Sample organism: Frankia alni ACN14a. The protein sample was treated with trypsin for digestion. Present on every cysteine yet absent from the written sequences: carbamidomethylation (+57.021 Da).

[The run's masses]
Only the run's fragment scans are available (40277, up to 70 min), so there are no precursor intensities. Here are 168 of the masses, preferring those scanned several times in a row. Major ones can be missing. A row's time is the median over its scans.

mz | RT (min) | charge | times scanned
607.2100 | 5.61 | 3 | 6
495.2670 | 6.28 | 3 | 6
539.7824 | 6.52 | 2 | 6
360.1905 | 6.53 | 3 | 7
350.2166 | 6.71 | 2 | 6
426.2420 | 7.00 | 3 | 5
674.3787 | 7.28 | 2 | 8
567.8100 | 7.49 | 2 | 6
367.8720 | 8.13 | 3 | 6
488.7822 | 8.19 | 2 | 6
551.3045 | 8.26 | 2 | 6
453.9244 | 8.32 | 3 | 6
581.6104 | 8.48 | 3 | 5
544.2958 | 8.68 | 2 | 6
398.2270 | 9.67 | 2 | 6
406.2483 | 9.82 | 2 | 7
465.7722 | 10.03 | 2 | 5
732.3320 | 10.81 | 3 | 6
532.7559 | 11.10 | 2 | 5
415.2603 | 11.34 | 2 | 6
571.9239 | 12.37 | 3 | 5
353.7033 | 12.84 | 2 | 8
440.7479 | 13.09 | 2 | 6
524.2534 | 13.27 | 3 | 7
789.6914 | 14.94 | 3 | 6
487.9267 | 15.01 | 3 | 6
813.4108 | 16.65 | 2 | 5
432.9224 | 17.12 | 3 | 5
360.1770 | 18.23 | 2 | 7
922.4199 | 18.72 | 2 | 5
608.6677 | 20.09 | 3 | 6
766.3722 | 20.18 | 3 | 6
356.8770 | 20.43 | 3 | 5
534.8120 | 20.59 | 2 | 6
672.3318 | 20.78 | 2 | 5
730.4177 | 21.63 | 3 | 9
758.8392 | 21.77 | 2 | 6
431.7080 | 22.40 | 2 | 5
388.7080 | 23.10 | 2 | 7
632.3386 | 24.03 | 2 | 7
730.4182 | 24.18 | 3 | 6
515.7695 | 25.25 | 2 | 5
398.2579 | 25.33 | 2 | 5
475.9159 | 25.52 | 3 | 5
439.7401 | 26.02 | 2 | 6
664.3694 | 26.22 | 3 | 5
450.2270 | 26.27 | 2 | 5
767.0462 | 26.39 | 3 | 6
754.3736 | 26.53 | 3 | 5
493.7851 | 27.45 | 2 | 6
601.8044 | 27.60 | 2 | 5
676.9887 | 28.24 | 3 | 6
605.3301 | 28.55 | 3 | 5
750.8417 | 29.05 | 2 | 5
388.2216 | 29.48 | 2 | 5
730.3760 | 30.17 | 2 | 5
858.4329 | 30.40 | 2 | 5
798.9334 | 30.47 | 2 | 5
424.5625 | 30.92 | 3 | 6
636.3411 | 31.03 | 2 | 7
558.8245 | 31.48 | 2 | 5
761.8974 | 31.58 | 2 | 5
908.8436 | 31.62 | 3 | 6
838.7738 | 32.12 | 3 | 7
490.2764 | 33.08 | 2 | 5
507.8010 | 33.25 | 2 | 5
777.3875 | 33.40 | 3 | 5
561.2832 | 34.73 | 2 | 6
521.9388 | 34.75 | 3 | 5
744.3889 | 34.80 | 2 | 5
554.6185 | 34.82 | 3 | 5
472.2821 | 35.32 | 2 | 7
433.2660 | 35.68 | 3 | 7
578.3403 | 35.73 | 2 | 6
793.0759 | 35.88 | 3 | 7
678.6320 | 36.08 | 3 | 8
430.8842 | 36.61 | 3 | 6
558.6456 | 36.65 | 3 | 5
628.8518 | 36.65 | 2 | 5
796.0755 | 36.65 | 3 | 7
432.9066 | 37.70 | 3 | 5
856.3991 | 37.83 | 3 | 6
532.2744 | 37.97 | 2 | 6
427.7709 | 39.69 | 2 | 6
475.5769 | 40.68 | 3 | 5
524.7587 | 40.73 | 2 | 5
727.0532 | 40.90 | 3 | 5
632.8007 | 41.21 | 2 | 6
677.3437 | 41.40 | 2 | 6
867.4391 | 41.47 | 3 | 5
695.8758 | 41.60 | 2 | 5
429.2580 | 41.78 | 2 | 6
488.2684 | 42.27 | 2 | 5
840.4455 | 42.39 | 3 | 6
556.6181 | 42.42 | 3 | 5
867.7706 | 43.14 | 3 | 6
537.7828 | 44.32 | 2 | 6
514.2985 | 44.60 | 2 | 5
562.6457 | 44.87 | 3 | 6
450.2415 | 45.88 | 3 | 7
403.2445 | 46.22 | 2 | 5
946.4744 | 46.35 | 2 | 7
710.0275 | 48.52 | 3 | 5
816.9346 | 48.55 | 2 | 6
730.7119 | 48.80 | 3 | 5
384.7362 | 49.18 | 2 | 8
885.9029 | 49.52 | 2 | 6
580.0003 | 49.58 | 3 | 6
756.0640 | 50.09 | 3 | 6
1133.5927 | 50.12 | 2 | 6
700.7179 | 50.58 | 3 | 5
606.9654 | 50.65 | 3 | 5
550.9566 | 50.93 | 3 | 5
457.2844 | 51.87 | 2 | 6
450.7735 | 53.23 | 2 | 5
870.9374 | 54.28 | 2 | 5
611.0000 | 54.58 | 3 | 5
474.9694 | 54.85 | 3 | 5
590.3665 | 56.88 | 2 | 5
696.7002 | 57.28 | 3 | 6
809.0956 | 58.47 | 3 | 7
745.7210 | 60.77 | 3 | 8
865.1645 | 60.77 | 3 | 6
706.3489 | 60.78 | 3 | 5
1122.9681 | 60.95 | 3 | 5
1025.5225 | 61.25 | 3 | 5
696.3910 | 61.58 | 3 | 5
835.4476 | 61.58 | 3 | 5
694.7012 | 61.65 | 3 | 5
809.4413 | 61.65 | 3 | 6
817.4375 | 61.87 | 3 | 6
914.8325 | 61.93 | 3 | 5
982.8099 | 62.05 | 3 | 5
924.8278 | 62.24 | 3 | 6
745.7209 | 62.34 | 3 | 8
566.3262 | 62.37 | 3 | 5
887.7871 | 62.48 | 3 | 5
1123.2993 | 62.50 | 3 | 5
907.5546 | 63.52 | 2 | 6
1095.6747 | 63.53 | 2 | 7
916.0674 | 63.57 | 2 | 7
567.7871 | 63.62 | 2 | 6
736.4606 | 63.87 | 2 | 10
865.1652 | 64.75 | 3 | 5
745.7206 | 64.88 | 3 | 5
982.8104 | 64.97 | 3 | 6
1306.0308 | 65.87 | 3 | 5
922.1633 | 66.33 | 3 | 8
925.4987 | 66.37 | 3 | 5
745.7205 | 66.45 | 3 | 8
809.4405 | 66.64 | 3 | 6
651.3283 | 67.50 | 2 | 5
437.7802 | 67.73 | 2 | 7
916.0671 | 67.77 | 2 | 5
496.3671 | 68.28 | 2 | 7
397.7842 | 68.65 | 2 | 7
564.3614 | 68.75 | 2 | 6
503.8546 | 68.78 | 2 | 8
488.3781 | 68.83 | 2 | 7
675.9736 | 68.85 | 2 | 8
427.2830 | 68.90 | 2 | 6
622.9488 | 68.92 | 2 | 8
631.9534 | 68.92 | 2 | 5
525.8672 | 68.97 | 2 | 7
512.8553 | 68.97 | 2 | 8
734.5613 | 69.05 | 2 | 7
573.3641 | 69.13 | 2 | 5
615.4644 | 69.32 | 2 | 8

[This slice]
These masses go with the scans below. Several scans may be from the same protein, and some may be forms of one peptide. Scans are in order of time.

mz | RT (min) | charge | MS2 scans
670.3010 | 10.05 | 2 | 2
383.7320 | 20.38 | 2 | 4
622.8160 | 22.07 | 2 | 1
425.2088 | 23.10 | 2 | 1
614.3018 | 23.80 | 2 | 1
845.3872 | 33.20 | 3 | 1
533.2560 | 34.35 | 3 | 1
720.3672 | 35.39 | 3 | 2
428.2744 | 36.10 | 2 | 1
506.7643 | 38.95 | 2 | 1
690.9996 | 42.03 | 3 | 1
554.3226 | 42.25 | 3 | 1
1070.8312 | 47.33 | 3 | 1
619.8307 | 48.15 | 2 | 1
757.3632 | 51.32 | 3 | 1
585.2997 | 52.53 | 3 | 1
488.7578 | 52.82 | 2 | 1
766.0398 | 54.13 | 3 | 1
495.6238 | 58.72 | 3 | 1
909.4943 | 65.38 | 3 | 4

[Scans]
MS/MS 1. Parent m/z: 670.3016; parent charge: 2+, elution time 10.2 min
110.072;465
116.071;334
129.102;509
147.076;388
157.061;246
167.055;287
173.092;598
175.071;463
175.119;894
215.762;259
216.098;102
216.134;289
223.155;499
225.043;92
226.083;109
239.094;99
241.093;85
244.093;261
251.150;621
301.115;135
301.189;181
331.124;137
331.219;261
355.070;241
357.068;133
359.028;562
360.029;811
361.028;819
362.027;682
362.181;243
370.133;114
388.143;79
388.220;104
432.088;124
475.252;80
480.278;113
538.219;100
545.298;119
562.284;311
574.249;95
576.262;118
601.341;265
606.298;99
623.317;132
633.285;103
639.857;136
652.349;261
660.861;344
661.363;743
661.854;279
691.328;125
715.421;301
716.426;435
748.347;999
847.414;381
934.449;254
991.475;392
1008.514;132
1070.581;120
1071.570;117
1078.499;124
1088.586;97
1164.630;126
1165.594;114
Potential peptides: no reliable match

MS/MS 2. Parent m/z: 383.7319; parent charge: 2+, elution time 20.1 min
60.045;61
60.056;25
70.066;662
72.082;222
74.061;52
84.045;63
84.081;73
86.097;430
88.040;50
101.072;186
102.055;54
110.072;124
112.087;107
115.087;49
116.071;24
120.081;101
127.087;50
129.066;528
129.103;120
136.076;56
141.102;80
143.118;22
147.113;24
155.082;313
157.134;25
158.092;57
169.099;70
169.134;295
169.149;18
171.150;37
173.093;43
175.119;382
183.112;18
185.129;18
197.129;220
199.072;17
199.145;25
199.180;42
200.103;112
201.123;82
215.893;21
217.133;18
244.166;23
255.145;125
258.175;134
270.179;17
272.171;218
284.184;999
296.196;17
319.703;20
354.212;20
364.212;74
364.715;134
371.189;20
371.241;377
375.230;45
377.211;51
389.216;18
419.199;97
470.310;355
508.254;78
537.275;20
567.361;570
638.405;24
Potential peptides:
1) GAAPVVPR: 99%
Protein: PAS domain-containing protein (FRAAL5693, Q0RDZ1)
Fragment matches:
284.18 y5++
70.07 imm(P)
567.36 y5
129.07 b2
175.12 y1
371.24 y3
470.31 y4
169.13 int. PV-CO
72.08 imm(V)
197.13 int. PV
272.17 y2
101.07 a2
255.15 y2-NH3
200.10 b3
112.09 imm(R-NH3)
141.10 int. AP-CO
169.10 int. AP
158.09 y1-NH3
171.15 int. VV-CO
199.15 int. VV
638.41 y6
354.21 y3-NH3
319.70 y6++
296.20 int. PVV

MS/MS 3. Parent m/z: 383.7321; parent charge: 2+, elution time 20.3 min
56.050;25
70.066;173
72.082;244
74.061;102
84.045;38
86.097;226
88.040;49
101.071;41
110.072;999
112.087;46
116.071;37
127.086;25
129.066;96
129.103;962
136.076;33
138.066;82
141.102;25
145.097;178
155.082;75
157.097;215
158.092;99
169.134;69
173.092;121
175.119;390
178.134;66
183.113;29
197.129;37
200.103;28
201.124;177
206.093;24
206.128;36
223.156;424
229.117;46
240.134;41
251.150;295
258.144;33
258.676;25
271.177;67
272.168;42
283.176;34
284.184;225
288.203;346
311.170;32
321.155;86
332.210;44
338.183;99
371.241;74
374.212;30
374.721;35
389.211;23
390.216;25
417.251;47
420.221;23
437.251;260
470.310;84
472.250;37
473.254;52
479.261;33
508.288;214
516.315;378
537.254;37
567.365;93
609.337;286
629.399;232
Same precursor as scan 2 and at about the same time. Shared peaks include that scan's b2, b3, y1, y3, y4, y5 and y5++.
Potential peptides:
1) GAAPVVPR: 99%
Protein: PAS domain-containing protein (FRAAL5693, Q0RDZ1)
Fragment matches:
175.12 y1
72.08 imm(V)
284.18 y5++
70.07 imm(P)
158.09 y1-NH3
129.07 b2
567.37 y5
470.31 y4
371.24 y3
112.09 imm(R-NH3)
101.07 a2
200.10 b3

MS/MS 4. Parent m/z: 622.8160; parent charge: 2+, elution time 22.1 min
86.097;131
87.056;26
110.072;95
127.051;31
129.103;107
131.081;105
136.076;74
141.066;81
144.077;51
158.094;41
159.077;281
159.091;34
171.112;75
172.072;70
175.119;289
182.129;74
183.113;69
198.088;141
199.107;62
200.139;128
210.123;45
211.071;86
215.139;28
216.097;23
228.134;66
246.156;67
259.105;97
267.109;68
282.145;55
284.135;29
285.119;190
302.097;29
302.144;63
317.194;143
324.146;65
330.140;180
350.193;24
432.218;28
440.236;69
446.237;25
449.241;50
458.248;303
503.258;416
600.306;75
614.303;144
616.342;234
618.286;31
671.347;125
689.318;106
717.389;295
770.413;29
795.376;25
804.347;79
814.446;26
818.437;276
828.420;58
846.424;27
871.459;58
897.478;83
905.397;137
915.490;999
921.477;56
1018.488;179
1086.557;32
Potential peptides:
1) ASGNPTTLGEAAR: 99%
Protein: Transcriptional regulator (FRAAL2703, Q0RMA3)
Fragment matches:
915.49 y9
503.26 y5
458.25 y9++
717.39 y7
175.12 y1
159.08 b2
818.44 y8
616.34 y6
330.14 b4
614.30 p-NH3++
317.19 y3
198.09 b3-H2O
86.10 imm(L/I)
131.08 a2
259.11 int. SGN
897.48 y9-H2O
141.07 b2-H2O
171.11 int. LG
172.07 int. GN
246.16 y2
302.14 a4
199.11 int. PT
144.08 int. GN-CO
449.24 y9-H2O++
158.09 y1-NH3
1086.56 y11
215.14 int. TL
87.06 imm(N)
446.24 y4
350.19 y7-H2O++
216.10 b3

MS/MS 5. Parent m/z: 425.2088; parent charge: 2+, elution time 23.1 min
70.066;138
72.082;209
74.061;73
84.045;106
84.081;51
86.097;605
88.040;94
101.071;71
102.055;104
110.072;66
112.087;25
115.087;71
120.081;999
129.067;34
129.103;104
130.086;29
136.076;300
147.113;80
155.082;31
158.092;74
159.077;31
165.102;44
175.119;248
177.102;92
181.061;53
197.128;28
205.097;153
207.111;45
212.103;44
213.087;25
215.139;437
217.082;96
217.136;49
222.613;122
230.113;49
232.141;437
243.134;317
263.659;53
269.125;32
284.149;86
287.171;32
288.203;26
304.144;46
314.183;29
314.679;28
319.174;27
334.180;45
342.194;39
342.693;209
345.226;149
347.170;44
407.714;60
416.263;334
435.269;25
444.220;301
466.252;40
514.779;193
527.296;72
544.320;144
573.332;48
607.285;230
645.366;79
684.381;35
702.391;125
Potential peptides:
1) LEYPDGR: 99%
Protein: ChrR-like cupin domain-containing protein (FRAAL3379, Q0RKD5)
Fragment matches:
86.10 imm(L/I)
215.14 a2
232.14 y2
243.13 b2
444.22 y4
136.08 imm(Y)
175.12 y1
607.29 y5
70.07 imm(P)
222.61 y4++
84.05 imm(E-H2O)
102.06 imm(E)
88.04 imm(D)
158.09 y1-NH3
304.14 y5++
347.17 y3
213.09 int. PD
112.09 imm(R-NH3)
Probable second peptide in the scan: FGTQAGLR, 2+, precursor 425.23. Ions: b2 205.10, y2 288.20, y3 345.23, y4 416.26, y5 544.32, y6 645.37, y7 702.39

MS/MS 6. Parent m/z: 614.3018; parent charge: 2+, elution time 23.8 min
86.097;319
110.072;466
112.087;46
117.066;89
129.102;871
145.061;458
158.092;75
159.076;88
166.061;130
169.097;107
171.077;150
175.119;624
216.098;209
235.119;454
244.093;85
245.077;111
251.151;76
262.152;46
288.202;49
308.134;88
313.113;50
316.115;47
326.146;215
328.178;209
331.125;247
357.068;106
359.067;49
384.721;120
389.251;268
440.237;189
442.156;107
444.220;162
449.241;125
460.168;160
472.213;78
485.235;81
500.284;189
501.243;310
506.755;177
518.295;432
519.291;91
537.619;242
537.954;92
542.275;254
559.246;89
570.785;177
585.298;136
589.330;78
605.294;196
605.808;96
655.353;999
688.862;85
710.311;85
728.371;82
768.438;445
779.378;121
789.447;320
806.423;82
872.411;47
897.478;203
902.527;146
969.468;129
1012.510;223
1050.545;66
Potential peptides:
1) SGADELHETLR: 99%
Protein: PAS domain-containing protein (FRAAL5693, Q0RDZ1)
Fragment matches:
655.35 y5
175.12 y1
110.07 imm(H)
145.06 b2
768.44 y6
518.30 y4
86.10 imm(L/I)
389.25 y3
542.28 y9++
331.13 b4
1012.51 y8
216.10 b3
328.18 y5++
897.48 y7
605.29 p-H2O++
440.24 y7-H2O++
500.28 y4-H2O
506.76 y8++
570.79 y10++
460.17 b5
449.24 y7++
384.72 y6++
245.08 int. DE
442.16 b5-H2O
117.07 a2
244.09 int. GAD
710.31 b7
251.15 int. LH
158.09 y1-NH3
313.11 b4-H2O
288.20 y2
316.12 int. ADE
112.09 imm(R-NH3)
Probable second peptide in the scan: TSHITVVVESR, 2+, precursor 614.34. Ions: y2 262.15, b3 326.15, y5 589.33, y7 789.45, y8 902.53

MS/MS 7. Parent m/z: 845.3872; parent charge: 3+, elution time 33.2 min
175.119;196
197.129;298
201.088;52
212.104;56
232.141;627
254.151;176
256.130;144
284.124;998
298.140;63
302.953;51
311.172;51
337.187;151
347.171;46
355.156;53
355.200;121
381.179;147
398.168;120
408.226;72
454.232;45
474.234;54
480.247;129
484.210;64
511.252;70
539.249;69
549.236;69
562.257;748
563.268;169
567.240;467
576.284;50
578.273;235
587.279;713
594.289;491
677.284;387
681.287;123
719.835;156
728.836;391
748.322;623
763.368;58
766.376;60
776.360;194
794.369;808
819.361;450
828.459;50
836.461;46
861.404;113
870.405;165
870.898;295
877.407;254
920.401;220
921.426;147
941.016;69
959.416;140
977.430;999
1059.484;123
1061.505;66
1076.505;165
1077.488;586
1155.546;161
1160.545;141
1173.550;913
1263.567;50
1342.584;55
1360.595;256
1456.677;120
Potential peptides:
1) AEPVGGPGEPGEPGEPVGTAADGSADGR with an M+1 precursor: 99%
Protein: Calcineurin-like phosphoesterase domain-containing protein (FRAAL0505, Q0RTC1)
Fragment matches:
977.43 y11
284.12 int. PGE
1173.55 y13
794.37 b9
562.26 y6
587.28 y13++
232.14 y2
748.32 y8
1077.49 b12
567.24 int. PGEPGE
819.36 y9
728.84 y16++
677.28 y7
197.13 int. PV
1360.60 b15
578.27 y13-H2O++
920.40 y10
175.12 y1
776.36 b9-H2O
254.15 int. PVG
870.41 y19++
1076.51 y12
1155.55 y13-H2O
719.84 y16-H2O++
381.18 int. PGEP
959.42 y11-H2O
480.25 int. PGEPV
1059.48 b12-H2O
355.20 int. PVGT
1456.68 y16
408.23 int. PVGGP
511.25 b6
298.14 b3
766.38 a9
212.10 int. GGP
1342.58 b15-H2O
201.09 b2
311.17 int. PVGG
347.17 y3
454.23 b5

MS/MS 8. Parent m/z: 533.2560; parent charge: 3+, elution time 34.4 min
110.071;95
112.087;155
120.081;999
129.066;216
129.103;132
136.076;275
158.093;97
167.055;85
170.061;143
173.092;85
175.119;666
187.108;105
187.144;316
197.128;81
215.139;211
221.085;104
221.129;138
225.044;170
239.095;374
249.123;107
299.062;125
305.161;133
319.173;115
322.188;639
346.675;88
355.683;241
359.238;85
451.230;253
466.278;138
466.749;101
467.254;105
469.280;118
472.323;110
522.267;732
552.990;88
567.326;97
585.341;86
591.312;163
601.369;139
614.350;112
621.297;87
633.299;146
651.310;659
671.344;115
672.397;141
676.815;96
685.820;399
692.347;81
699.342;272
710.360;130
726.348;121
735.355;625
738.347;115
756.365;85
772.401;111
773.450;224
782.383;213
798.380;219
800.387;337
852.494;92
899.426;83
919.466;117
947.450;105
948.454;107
Potential peptides:
1) GAVERGETFEAEFR: 99%
Protein: PAS domain-containing protein (FRAAL5693, Q0RDZ1)
Fragment matches:
120.08 imm(F)
522.27 y4
175.12 y1
651.31 y5
322.19 y2
735.36 y12++
685.82 y11++
800.39 b8
699.34 b7
451.23 y3
798.38 y6
129.07 b2
782.38 b8-H2O
112.09 imm(R-NH3)
633.30 y5-H2O
221.13 int. TF-CO
305.16 y2-NH3
726.35 y12-H2O++
919.47 a9
671.34 a7
772.40 a8
249.12 int. TF
948.45 b9 iso1
947.45 b9
158.09 y1-NH3
676.82 y11-H2O++
621.30 y10++
899.43 y7

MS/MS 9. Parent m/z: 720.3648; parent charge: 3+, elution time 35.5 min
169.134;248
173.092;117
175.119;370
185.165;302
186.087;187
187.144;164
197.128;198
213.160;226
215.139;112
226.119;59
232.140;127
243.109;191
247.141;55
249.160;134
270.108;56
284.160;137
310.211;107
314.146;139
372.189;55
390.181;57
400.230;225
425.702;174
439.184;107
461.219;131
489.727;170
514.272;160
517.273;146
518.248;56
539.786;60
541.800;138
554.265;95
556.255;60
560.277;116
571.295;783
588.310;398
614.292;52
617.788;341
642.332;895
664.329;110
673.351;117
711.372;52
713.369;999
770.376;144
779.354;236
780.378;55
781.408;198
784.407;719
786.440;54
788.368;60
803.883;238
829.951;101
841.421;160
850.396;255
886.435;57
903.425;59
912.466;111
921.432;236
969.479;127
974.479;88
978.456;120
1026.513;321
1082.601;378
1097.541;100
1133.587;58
Potential peptides:
1) VLPVSGPPEDAAGGQAAAGNGPAR: 99%
Protein: PAS domain-containing protein (FRAAL5693, Q0RDZ1)
Fragment matches:
713.37 y8
642.33 y7
571.30 y6
784.41 y9
175.12 y1
1026.51 y12
185.17 a2
169.13 int. PV-CO
803.88 y18++
213.16 b2
400.23 y4
197.13 int. PV
243.11 int. GGQ
186.09 int. GQ
514.27 y5
314.15 int. AGGQ
284.16 int. PVS
969.48 y11
912.47 y10
310.21 b3
439.18 int. PPED
1097.54 y13
554.27 y6-NH3
226.12 int. GPA
1133.59 b12

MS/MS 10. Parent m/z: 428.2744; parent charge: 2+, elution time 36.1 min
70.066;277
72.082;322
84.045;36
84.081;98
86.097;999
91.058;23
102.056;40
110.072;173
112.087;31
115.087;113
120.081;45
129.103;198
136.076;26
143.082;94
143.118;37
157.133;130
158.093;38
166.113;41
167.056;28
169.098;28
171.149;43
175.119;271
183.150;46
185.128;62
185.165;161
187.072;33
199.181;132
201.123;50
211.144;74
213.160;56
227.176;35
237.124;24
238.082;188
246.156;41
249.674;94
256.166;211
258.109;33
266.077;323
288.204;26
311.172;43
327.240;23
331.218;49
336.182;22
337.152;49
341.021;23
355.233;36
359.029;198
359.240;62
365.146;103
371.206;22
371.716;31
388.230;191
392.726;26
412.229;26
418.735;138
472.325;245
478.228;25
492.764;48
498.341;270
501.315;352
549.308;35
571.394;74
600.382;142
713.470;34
Potential peptides:
1) AALVIGGVR: 99%
Protein: PAS domain-containing protein (FRAAL5693, Q0RDZ1)
Fragment matches:
86.10 imm(L/I)
501.32 y5
72.08 imm(V)
175.12 y1
256.17 b3
388.23 y4
185.17 int. LV-CO
600.38 y6
157.13 int. AL-CO
115.09 a2
143.08 b2
185.13 int. AL
213.16 int. LV
158.09 y1-NH3
355.23 b4
713.47 y7
112.09 imm(R-NH3)
327.24 a4
371.21 y4-NH3

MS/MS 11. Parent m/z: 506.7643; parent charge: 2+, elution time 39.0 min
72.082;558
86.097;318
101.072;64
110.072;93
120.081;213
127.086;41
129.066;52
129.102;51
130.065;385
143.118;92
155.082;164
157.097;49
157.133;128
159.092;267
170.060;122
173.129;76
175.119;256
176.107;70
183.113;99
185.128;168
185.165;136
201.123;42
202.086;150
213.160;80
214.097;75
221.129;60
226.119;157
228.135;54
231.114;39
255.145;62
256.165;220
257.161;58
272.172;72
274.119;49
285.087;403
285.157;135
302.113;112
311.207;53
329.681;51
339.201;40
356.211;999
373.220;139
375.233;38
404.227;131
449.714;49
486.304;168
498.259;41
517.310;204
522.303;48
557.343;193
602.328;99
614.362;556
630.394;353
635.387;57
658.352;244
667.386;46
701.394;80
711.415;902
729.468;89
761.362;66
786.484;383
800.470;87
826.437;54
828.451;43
Potential peptides:
1) WDPGAITPR: 99%
Protein: ChrR-like cupin domain-containing protein (FRAAL3379, Q0RKD5)
Fragment matches:
356.21 y7++
711.42 y7
614.36 y6
86.10 imm(L/I)
159.09 imm(W)
175.12 y1
557.34 y5
185.13 int. AI
486.30 y4
155.08 int. PG
226.12 int. PGA
373.22 y3
157.13 int. AI-CO
302.11 b2
272.17 y2
255.15 y2-NH3
826.44 y8
274.12 a2
127.09 int. PG-CO
339.20 int. PGAI
Probable second peptide in the scan: GAVGVLLTQR, 2+, precursor 507.31. Ions: b2 129.07, b3 228.14, b4 285.16, y3 404.23, y4 517.31, y5 630.39, y7 786.48

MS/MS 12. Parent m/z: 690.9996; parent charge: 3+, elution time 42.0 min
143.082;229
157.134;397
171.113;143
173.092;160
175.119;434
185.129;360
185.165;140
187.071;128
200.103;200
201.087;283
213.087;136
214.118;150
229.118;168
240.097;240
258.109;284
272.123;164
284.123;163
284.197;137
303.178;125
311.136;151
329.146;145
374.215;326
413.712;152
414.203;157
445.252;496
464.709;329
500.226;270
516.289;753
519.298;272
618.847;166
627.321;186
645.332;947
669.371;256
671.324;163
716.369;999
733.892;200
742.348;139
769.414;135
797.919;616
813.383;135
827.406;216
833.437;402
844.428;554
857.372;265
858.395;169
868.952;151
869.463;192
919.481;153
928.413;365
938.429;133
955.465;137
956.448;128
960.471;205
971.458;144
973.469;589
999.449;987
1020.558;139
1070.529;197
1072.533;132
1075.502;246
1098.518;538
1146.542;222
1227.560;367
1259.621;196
Potential peptides:
1) ADADQRAEAAVEQAEAAAQR: 99%
Protein: PAS domain-containing protein (FRAAL5693, Q0RDZ1)
Fragment matches:
716.37 y7
999.45 b10
645.33 y6
516.29 y5
973.47 y9
844.43 y8
1098.52 b11
445.25 y4
175.12 y1
1227.56 b12
928.41 b9
464.71 b9++
374.22 y3
258.11 b3
201.09 int. AE
500.23 b10++
857.37 b8
240.10 b3-H2O
143.08 int. AA
827.41 y8-NH3
200.10 int. QA
1070.53 a11
627.32 y6-H2O
229.12 int. VE
272.12 int. AEA
173.09 int. AE-CO
414.20 y8-NH3++
413.71 y8-H2O++
311.14 int. EQA-H2O
214.12 int. AAA
329.15 int. EQA
971.46 a10
171.11 int. AV
955.47 y9-H2O
1072.53 y10
956.45 y9-NH3
187.07 b2
303.18 y2

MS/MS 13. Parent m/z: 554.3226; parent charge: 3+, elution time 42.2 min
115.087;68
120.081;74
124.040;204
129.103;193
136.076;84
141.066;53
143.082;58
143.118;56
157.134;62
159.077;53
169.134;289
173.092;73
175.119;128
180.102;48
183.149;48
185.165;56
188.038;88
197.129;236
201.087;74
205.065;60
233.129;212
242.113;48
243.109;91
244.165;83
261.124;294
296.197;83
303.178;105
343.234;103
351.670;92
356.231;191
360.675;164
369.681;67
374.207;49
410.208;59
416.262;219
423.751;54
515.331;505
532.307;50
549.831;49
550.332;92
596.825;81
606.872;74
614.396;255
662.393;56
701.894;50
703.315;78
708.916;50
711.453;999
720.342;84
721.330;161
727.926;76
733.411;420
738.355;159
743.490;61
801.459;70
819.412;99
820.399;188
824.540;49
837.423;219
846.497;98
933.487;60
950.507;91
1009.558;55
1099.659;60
Potential peptides:
1) QAGAHTTAVLPVVLAGR: 99%
Protein: PAS domain-containing protein (FRAAL5693, Q0RDZ1)
Fragment matches:
711.45 y7
515.33 y5
169.13 int. PV-CO
614.40 y6
197.13 int. PV
416.26 y4
837.42 b9
356.23 y7++
820.40 b9-NH3
360.68 b8-H2O++
721.33 b8-NH3
738.36 b8
175.12 y1
303.18 y3
819.41 b9-H2O
950.51 b10
720.34 b8-H2O
296.20 int. PVV
173.09 int. TA
369.68 b8++
933.49 b10-NH3
410.21 b9-H2O++
824.54 y8

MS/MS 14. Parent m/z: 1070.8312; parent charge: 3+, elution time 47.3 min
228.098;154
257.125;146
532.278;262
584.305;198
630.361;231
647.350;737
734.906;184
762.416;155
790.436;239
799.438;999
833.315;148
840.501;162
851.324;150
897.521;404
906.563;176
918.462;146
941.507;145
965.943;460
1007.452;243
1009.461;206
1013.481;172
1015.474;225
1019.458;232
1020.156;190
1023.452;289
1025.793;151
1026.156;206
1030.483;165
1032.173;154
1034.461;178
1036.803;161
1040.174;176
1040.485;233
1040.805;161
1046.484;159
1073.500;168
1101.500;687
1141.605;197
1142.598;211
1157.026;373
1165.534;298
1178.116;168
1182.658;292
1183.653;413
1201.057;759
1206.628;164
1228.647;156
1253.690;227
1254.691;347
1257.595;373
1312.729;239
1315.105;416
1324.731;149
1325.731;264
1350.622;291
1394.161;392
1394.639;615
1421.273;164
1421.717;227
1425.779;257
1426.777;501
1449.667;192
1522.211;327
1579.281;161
Potential peptides: none found

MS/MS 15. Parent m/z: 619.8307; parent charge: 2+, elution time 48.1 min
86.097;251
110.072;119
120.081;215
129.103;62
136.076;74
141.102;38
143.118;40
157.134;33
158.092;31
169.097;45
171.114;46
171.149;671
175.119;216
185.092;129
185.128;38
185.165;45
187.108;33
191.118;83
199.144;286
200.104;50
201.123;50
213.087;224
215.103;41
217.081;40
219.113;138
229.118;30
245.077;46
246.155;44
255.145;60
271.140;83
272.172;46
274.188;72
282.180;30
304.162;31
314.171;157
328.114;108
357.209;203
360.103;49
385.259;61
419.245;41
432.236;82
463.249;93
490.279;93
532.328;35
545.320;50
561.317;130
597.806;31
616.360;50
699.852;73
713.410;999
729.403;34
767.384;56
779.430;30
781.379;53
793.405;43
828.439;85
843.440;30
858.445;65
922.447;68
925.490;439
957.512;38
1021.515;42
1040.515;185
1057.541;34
Potential peptides:
1) VVDPDPALWAR: 99%
Protein: Calcineurin-like phosphoesterase domain-containing protein (FRAAL0505, Q0RTC1)
Fragment matches:
713.41 y6
171.15 a2
925.49 y8
199.14 b2
86.10 imm(L/I)
213.09 int. DP
175.12 y1
357.21 y6++
1040.52 y9
314.17 b3
185.09 int. DP-CO
328.11 int. DPD
463.25 y8++
828.44 y7
432.24 y3
616.36 y5
545.32 y4
169.10 int. PA
246.16 y2
215.10 int. VD
185.13 int. AL
141.10 int. PA-CO
187.11 int. VD-CO
157.13 int. AL-CO
158.09 y1-NH3
282.18 int. PAL

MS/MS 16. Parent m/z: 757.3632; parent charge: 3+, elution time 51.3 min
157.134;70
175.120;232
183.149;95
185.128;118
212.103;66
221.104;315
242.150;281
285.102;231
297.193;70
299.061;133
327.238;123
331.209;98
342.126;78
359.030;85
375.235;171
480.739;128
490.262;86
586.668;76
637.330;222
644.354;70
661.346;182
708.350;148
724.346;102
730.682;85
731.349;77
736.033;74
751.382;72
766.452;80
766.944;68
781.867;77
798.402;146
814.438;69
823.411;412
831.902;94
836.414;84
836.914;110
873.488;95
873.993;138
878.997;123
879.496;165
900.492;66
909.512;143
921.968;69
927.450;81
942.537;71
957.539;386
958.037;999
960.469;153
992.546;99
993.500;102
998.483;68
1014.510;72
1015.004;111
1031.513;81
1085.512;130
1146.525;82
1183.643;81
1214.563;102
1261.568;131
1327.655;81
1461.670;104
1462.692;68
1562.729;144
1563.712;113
Potential peptides:
1) M[+15.9949]HGGPIVTSLDDAHWFDVTR: 99%
Protein: ChrR-like cupin domain-containing protein (FRAAL3379, Q0RKD5)
Fragment matches:
823.41 y6
221.10 b2-CH4SO
175.12 y1
285.10 b2
637.33 y5
375.24 y3
960.47 y7
708.35 b7
1562.73 y13
1261.57 y10
480.74 y7++
1461.67 y12
993.50 y18++
490.26 y4
1146.53 y9
1031.51 y8
342.13 b3
781.87 y13++
731.35 y12++
736.03 p-CH4SO+++
644.35 b7-CH4SO
212.10 int. GGP
Probable second peptide in the scan: KLAGGPGTFLLESAEHGGVWSR, 3+, precursor 757.07. Ions: y6 661.35, y7 798.40, y8 927.45, b10 942.54, y9 998.48, y10 1085.51, y11 1214.56

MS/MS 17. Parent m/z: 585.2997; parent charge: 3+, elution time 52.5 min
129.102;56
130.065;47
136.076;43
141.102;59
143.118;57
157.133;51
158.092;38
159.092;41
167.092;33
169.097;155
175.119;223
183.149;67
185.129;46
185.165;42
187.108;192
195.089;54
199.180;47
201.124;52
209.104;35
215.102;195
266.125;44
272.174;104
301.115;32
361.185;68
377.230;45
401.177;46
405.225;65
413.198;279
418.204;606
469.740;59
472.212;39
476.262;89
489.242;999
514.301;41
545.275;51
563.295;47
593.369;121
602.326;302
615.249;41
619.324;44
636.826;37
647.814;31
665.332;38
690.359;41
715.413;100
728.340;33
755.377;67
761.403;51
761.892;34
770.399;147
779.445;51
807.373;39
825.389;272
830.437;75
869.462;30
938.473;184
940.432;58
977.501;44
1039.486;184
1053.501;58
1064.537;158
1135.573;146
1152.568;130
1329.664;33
Potential peptides:
1) VDPLGHASFDLLAGGER: 99%
Protein: UDP-N-acetylmuramoyl-tripeptide--D-alanyl-D-alanine ligase (murF, Q0RNP5)
Fragment matches:
489.24 y5
418.20 y4
602.33 y6
175.12 y1
215.10 b2
187.11 a2
1039.49 b10
1064.54 y10
770.40 y15++
1135.57 y11
1152.57 b11
715.41 y7
476.26 int. PLGHA
830.44 y8
361.19 y3
405.23 int. PLGH
195.09 int. GH
157.13 int. LA-CO
761.40 y15-H2O++
563.30 int. PLGHAS
185.13 int. LA
401.18 y4-NH3
977.50 y9
266.13 int. GHA
619.32 b6
690.36 b7
472.21 y5-NH3
158.09 y1-NH3
665.33 y13++
636.83 y12++
209.10 int. HA
761.89 y15-NH3++
1329.66 y13
167.09 int. GH-CO

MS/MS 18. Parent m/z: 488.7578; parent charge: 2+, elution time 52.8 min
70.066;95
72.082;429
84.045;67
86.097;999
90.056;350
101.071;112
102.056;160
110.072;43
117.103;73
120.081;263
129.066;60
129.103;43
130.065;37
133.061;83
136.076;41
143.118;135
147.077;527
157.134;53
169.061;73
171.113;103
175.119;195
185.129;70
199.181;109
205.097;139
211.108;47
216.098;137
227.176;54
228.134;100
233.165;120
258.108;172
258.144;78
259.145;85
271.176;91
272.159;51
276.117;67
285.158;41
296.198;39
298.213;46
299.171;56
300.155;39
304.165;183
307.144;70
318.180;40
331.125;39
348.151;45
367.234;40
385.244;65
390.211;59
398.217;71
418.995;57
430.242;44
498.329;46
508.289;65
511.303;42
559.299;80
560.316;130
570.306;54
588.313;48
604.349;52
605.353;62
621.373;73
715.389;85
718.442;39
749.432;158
Potential peptides:
1) FGVVGAGIEGA: 99%
Protein: UDP-N-acetylmuramoyl-tripeptide--D-alanyl-D-alanine ligase (murF, Q0RNP5)
Fragment matches:
86.10 imm(L/I)
147.08 y2
72.08 imm(V)
90.06 y1
120.08 imm(F)
304.17 b3
258.11 y3-H2O
102.06 imm(E)
205.10 b2
143.12 int. GI-CO
171.11 int. GI
228.13 int. VGA
84.05 imm(E-H2O)
276.12 y3
129.07 y2-H2O
299.17 int. GAGI
570.31 b7-H2O
588.31 b7
285.16 int. VGAG
300.16 int. GIE
Probable second peptide in the scan: FIHIPIALAVSQR, 3+, precursor 488.96. Ions: y1 175.12, y3 390.21, b3 398.22, b4 511.30, y5 560.32

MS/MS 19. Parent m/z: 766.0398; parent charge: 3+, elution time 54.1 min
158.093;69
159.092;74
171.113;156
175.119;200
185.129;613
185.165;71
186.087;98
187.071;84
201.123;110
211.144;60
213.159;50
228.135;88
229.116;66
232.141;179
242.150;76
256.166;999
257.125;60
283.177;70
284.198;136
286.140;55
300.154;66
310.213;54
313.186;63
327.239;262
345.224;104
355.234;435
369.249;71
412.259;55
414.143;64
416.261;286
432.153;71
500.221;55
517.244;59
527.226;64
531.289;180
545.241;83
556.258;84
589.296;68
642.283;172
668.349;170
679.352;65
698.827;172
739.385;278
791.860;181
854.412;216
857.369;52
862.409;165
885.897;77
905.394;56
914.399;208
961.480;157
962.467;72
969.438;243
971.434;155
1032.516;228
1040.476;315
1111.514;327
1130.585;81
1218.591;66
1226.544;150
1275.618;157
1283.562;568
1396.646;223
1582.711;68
Potential peptides:
1) AIAVLGGMGELGDAADDAHDALGR with an M+1 precursor: 99%
Protein: UDP-N-acetylmuramoyl-tripeptide--D-alanyl-D-alanine ligase (murF, Q0RNP5)
Fragment matches:
256.17 b3
185.13 b2
1283.56 y13
355.23 b4
1111.51 y11
1040.48 y10
416.26 y4
739.39 y7
327.24 a4
969.44 y9
1396.65 y14
854.41 y8
914.40 y19++
175.12 y1
791.86 y16++
531.29 y5
232.14 y2
698.83 y14++
642.28 y13++
668.35 y6
171.11 int. AV
1226.54 y12
284.20 int. IAV
345.22 y3
228.14 int. LGG
556.26 y11++
187.07 int. GE
885.90 y18++
242.15 int. ALG
185.17 int. VL-CO
158.09 y1-NH3
1582.71 y16
300.15 int. GEL
905.39 y19-H2O++
286.14 int. LGD
213.16 int. VL

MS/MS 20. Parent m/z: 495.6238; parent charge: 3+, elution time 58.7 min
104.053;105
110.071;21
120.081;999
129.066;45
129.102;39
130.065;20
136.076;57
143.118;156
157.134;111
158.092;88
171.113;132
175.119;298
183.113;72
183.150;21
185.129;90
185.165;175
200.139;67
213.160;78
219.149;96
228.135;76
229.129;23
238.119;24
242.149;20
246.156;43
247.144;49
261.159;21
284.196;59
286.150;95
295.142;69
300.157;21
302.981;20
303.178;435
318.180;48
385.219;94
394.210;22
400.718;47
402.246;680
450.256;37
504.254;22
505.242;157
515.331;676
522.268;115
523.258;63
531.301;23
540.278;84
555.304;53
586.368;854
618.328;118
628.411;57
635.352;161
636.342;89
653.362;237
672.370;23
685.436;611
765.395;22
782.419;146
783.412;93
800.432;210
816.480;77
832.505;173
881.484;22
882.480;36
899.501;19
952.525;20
Potential peptides:
1) QVGPGTLFVALVGAR: 99%
Protein: UDP-N-acetylmuramoyl-tripeptide--D-alanyl-D-alanine ligase (murF, Q0RNP5)
Fragment matches:
120.08 imm(F)
586.37 y6
402.25 y4
515.33 y5
685.44 y7
303.18 y3
175.12 y1
653.36 b7
800.43 b8
185.17 int. LV-CO
832.51 y8
635.35 b7-H2O
143.12 int. VA-CO
782.42 b8-H2O
171.11 int. VA
522.27 b6-H2O
157.13 int. AL-CO
219.15 int. FV-CO
286.15 y3-NH3
385.22 y4-NH3
783.41 b8-NH3
185.13 int. AL
636.34 b7-NH3
158.09 y1-NH3
540.28 b6
213.16 int. LV
228.14 b2
200.14 a2
284.20 int. VAL
247.14 int. FV
318.18 int. FVA
129.07 int. GA
246.16 y2
882.48 b9-NH3
229.13 y2-NH3
881.48 b9-H2O
261.16 int. LF
952.53 b10-H2O
899.50 b9

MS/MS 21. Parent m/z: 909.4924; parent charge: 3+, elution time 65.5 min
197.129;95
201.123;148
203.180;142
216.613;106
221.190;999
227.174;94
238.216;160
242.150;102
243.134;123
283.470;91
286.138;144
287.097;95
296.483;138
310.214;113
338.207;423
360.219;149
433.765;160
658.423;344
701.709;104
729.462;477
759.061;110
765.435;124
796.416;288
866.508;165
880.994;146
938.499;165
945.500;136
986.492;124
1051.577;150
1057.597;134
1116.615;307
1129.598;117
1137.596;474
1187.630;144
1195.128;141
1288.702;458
Potential peptides: not identified

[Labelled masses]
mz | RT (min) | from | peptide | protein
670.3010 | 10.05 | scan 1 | unlabelled | -
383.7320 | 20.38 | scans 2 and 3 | GAAPVVPR | PAS domain-containing protein (Q0RDZ1)
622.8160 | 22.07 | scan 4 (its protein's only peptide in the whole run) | ASGNPTTLGEAAR | Transcriptional regulator (Q0RMA3) (rests on one peptide)
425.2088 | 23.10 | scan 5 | LEYPDGR | ChrR-like cupin domain-containing protein (Q0RKD5)
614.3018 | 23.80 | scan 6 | SGADELHETLR | PAS domain-containing protein (Q0RDZ1)
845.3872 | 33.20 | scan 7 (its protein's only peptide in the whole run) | AEPVGGPGEPGEPGEPVGTAADGSADGR with an M+1 precursor | Calcineurin-like phosphoesterase domain-containing protein (Q0RTC1) (rests on one peptide)
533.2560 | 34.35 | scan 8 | GAVERGETFEAEFR | PAS domain-containing protein (Q0RDZ1)
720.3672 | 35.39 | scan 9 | VLPVSGPPEDAAGGQAAAGNGPAR | PAS domain-containing protein (Q0RDZ1)
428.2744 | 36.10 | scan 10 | AALVIGGVR | PAS domain-containing protein (Q0RDZ1)
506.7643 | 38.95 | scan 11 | WDPGAITPR | ChrR-like cupin domain-containing protein (Q0RKD5)
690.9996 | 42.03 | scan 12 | ADADQRAEAAVEQAEAAAQR | PAS domain-containing protein (Q0RDZ1)
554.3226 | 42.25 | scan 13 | QAGAHTTAVLPVVLAGR | PAS domain-containing protein (Q0RDZ1)
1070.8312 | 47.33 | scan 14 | unlabelled | -
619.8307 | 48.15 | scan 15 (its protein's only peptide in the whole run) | VVDPDPALWAR | Calcineurin-like phosphoesterase domain-containing protein (Q0RTC1) (rests on one peptide)
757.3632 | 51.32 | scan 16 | M[+15.9949]HGGPIVTSLDDAHWFDVTR | ChrR-like cupin domain-containing protein (Q0RKD5)
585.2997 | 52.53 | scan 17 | VDPLGHASFDLLAGGER | murF
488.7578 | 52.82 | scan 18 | FGVVGAGIEGA | murF
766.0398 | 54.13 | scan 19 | AIAVLGGMGELGDAADDAHDALGR with an M+1 precursor | murF
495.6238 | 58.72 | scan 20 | QVGPGTLFVALVGAR | murF
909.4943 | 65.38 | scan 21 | unlabelled | -

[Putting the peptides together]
- Scans 2, 3, 6, 8, 9, 10, 12 and 13: 7 peptides of PAS domain-containing protein (FRAAL5693, Q0RDZ1). These scans cover residues 188-201, 219-242, 267-286, 661-677, 723-741 and 773-781 of its 1106 residues.
- Scans 5, 11 and 16: 3 peptides of ChrR-like cupin domain-containing protein (FRAAL3379, Q0RKD5). These scans cover residues 1-27 and 49-57 of its 155 residues.
- Scans 7 and 15: 2 peptides of Calcineurin-like phosphoesterase domain-containing protein (FRAAL0505, Q0RTC1). These scans cover residues 58-68 and 126-153 of its 297 residues.
- Scans 17, 18, 19 and 20: 4 peptides of UDP-N-acetylmuramoyl-tripeptide--D-alanyl-D-alanine ligase (murF, Q0RNP5). These scans cover residues 36-50, 253-269, 356-379 and 457-467 of its 467 residues.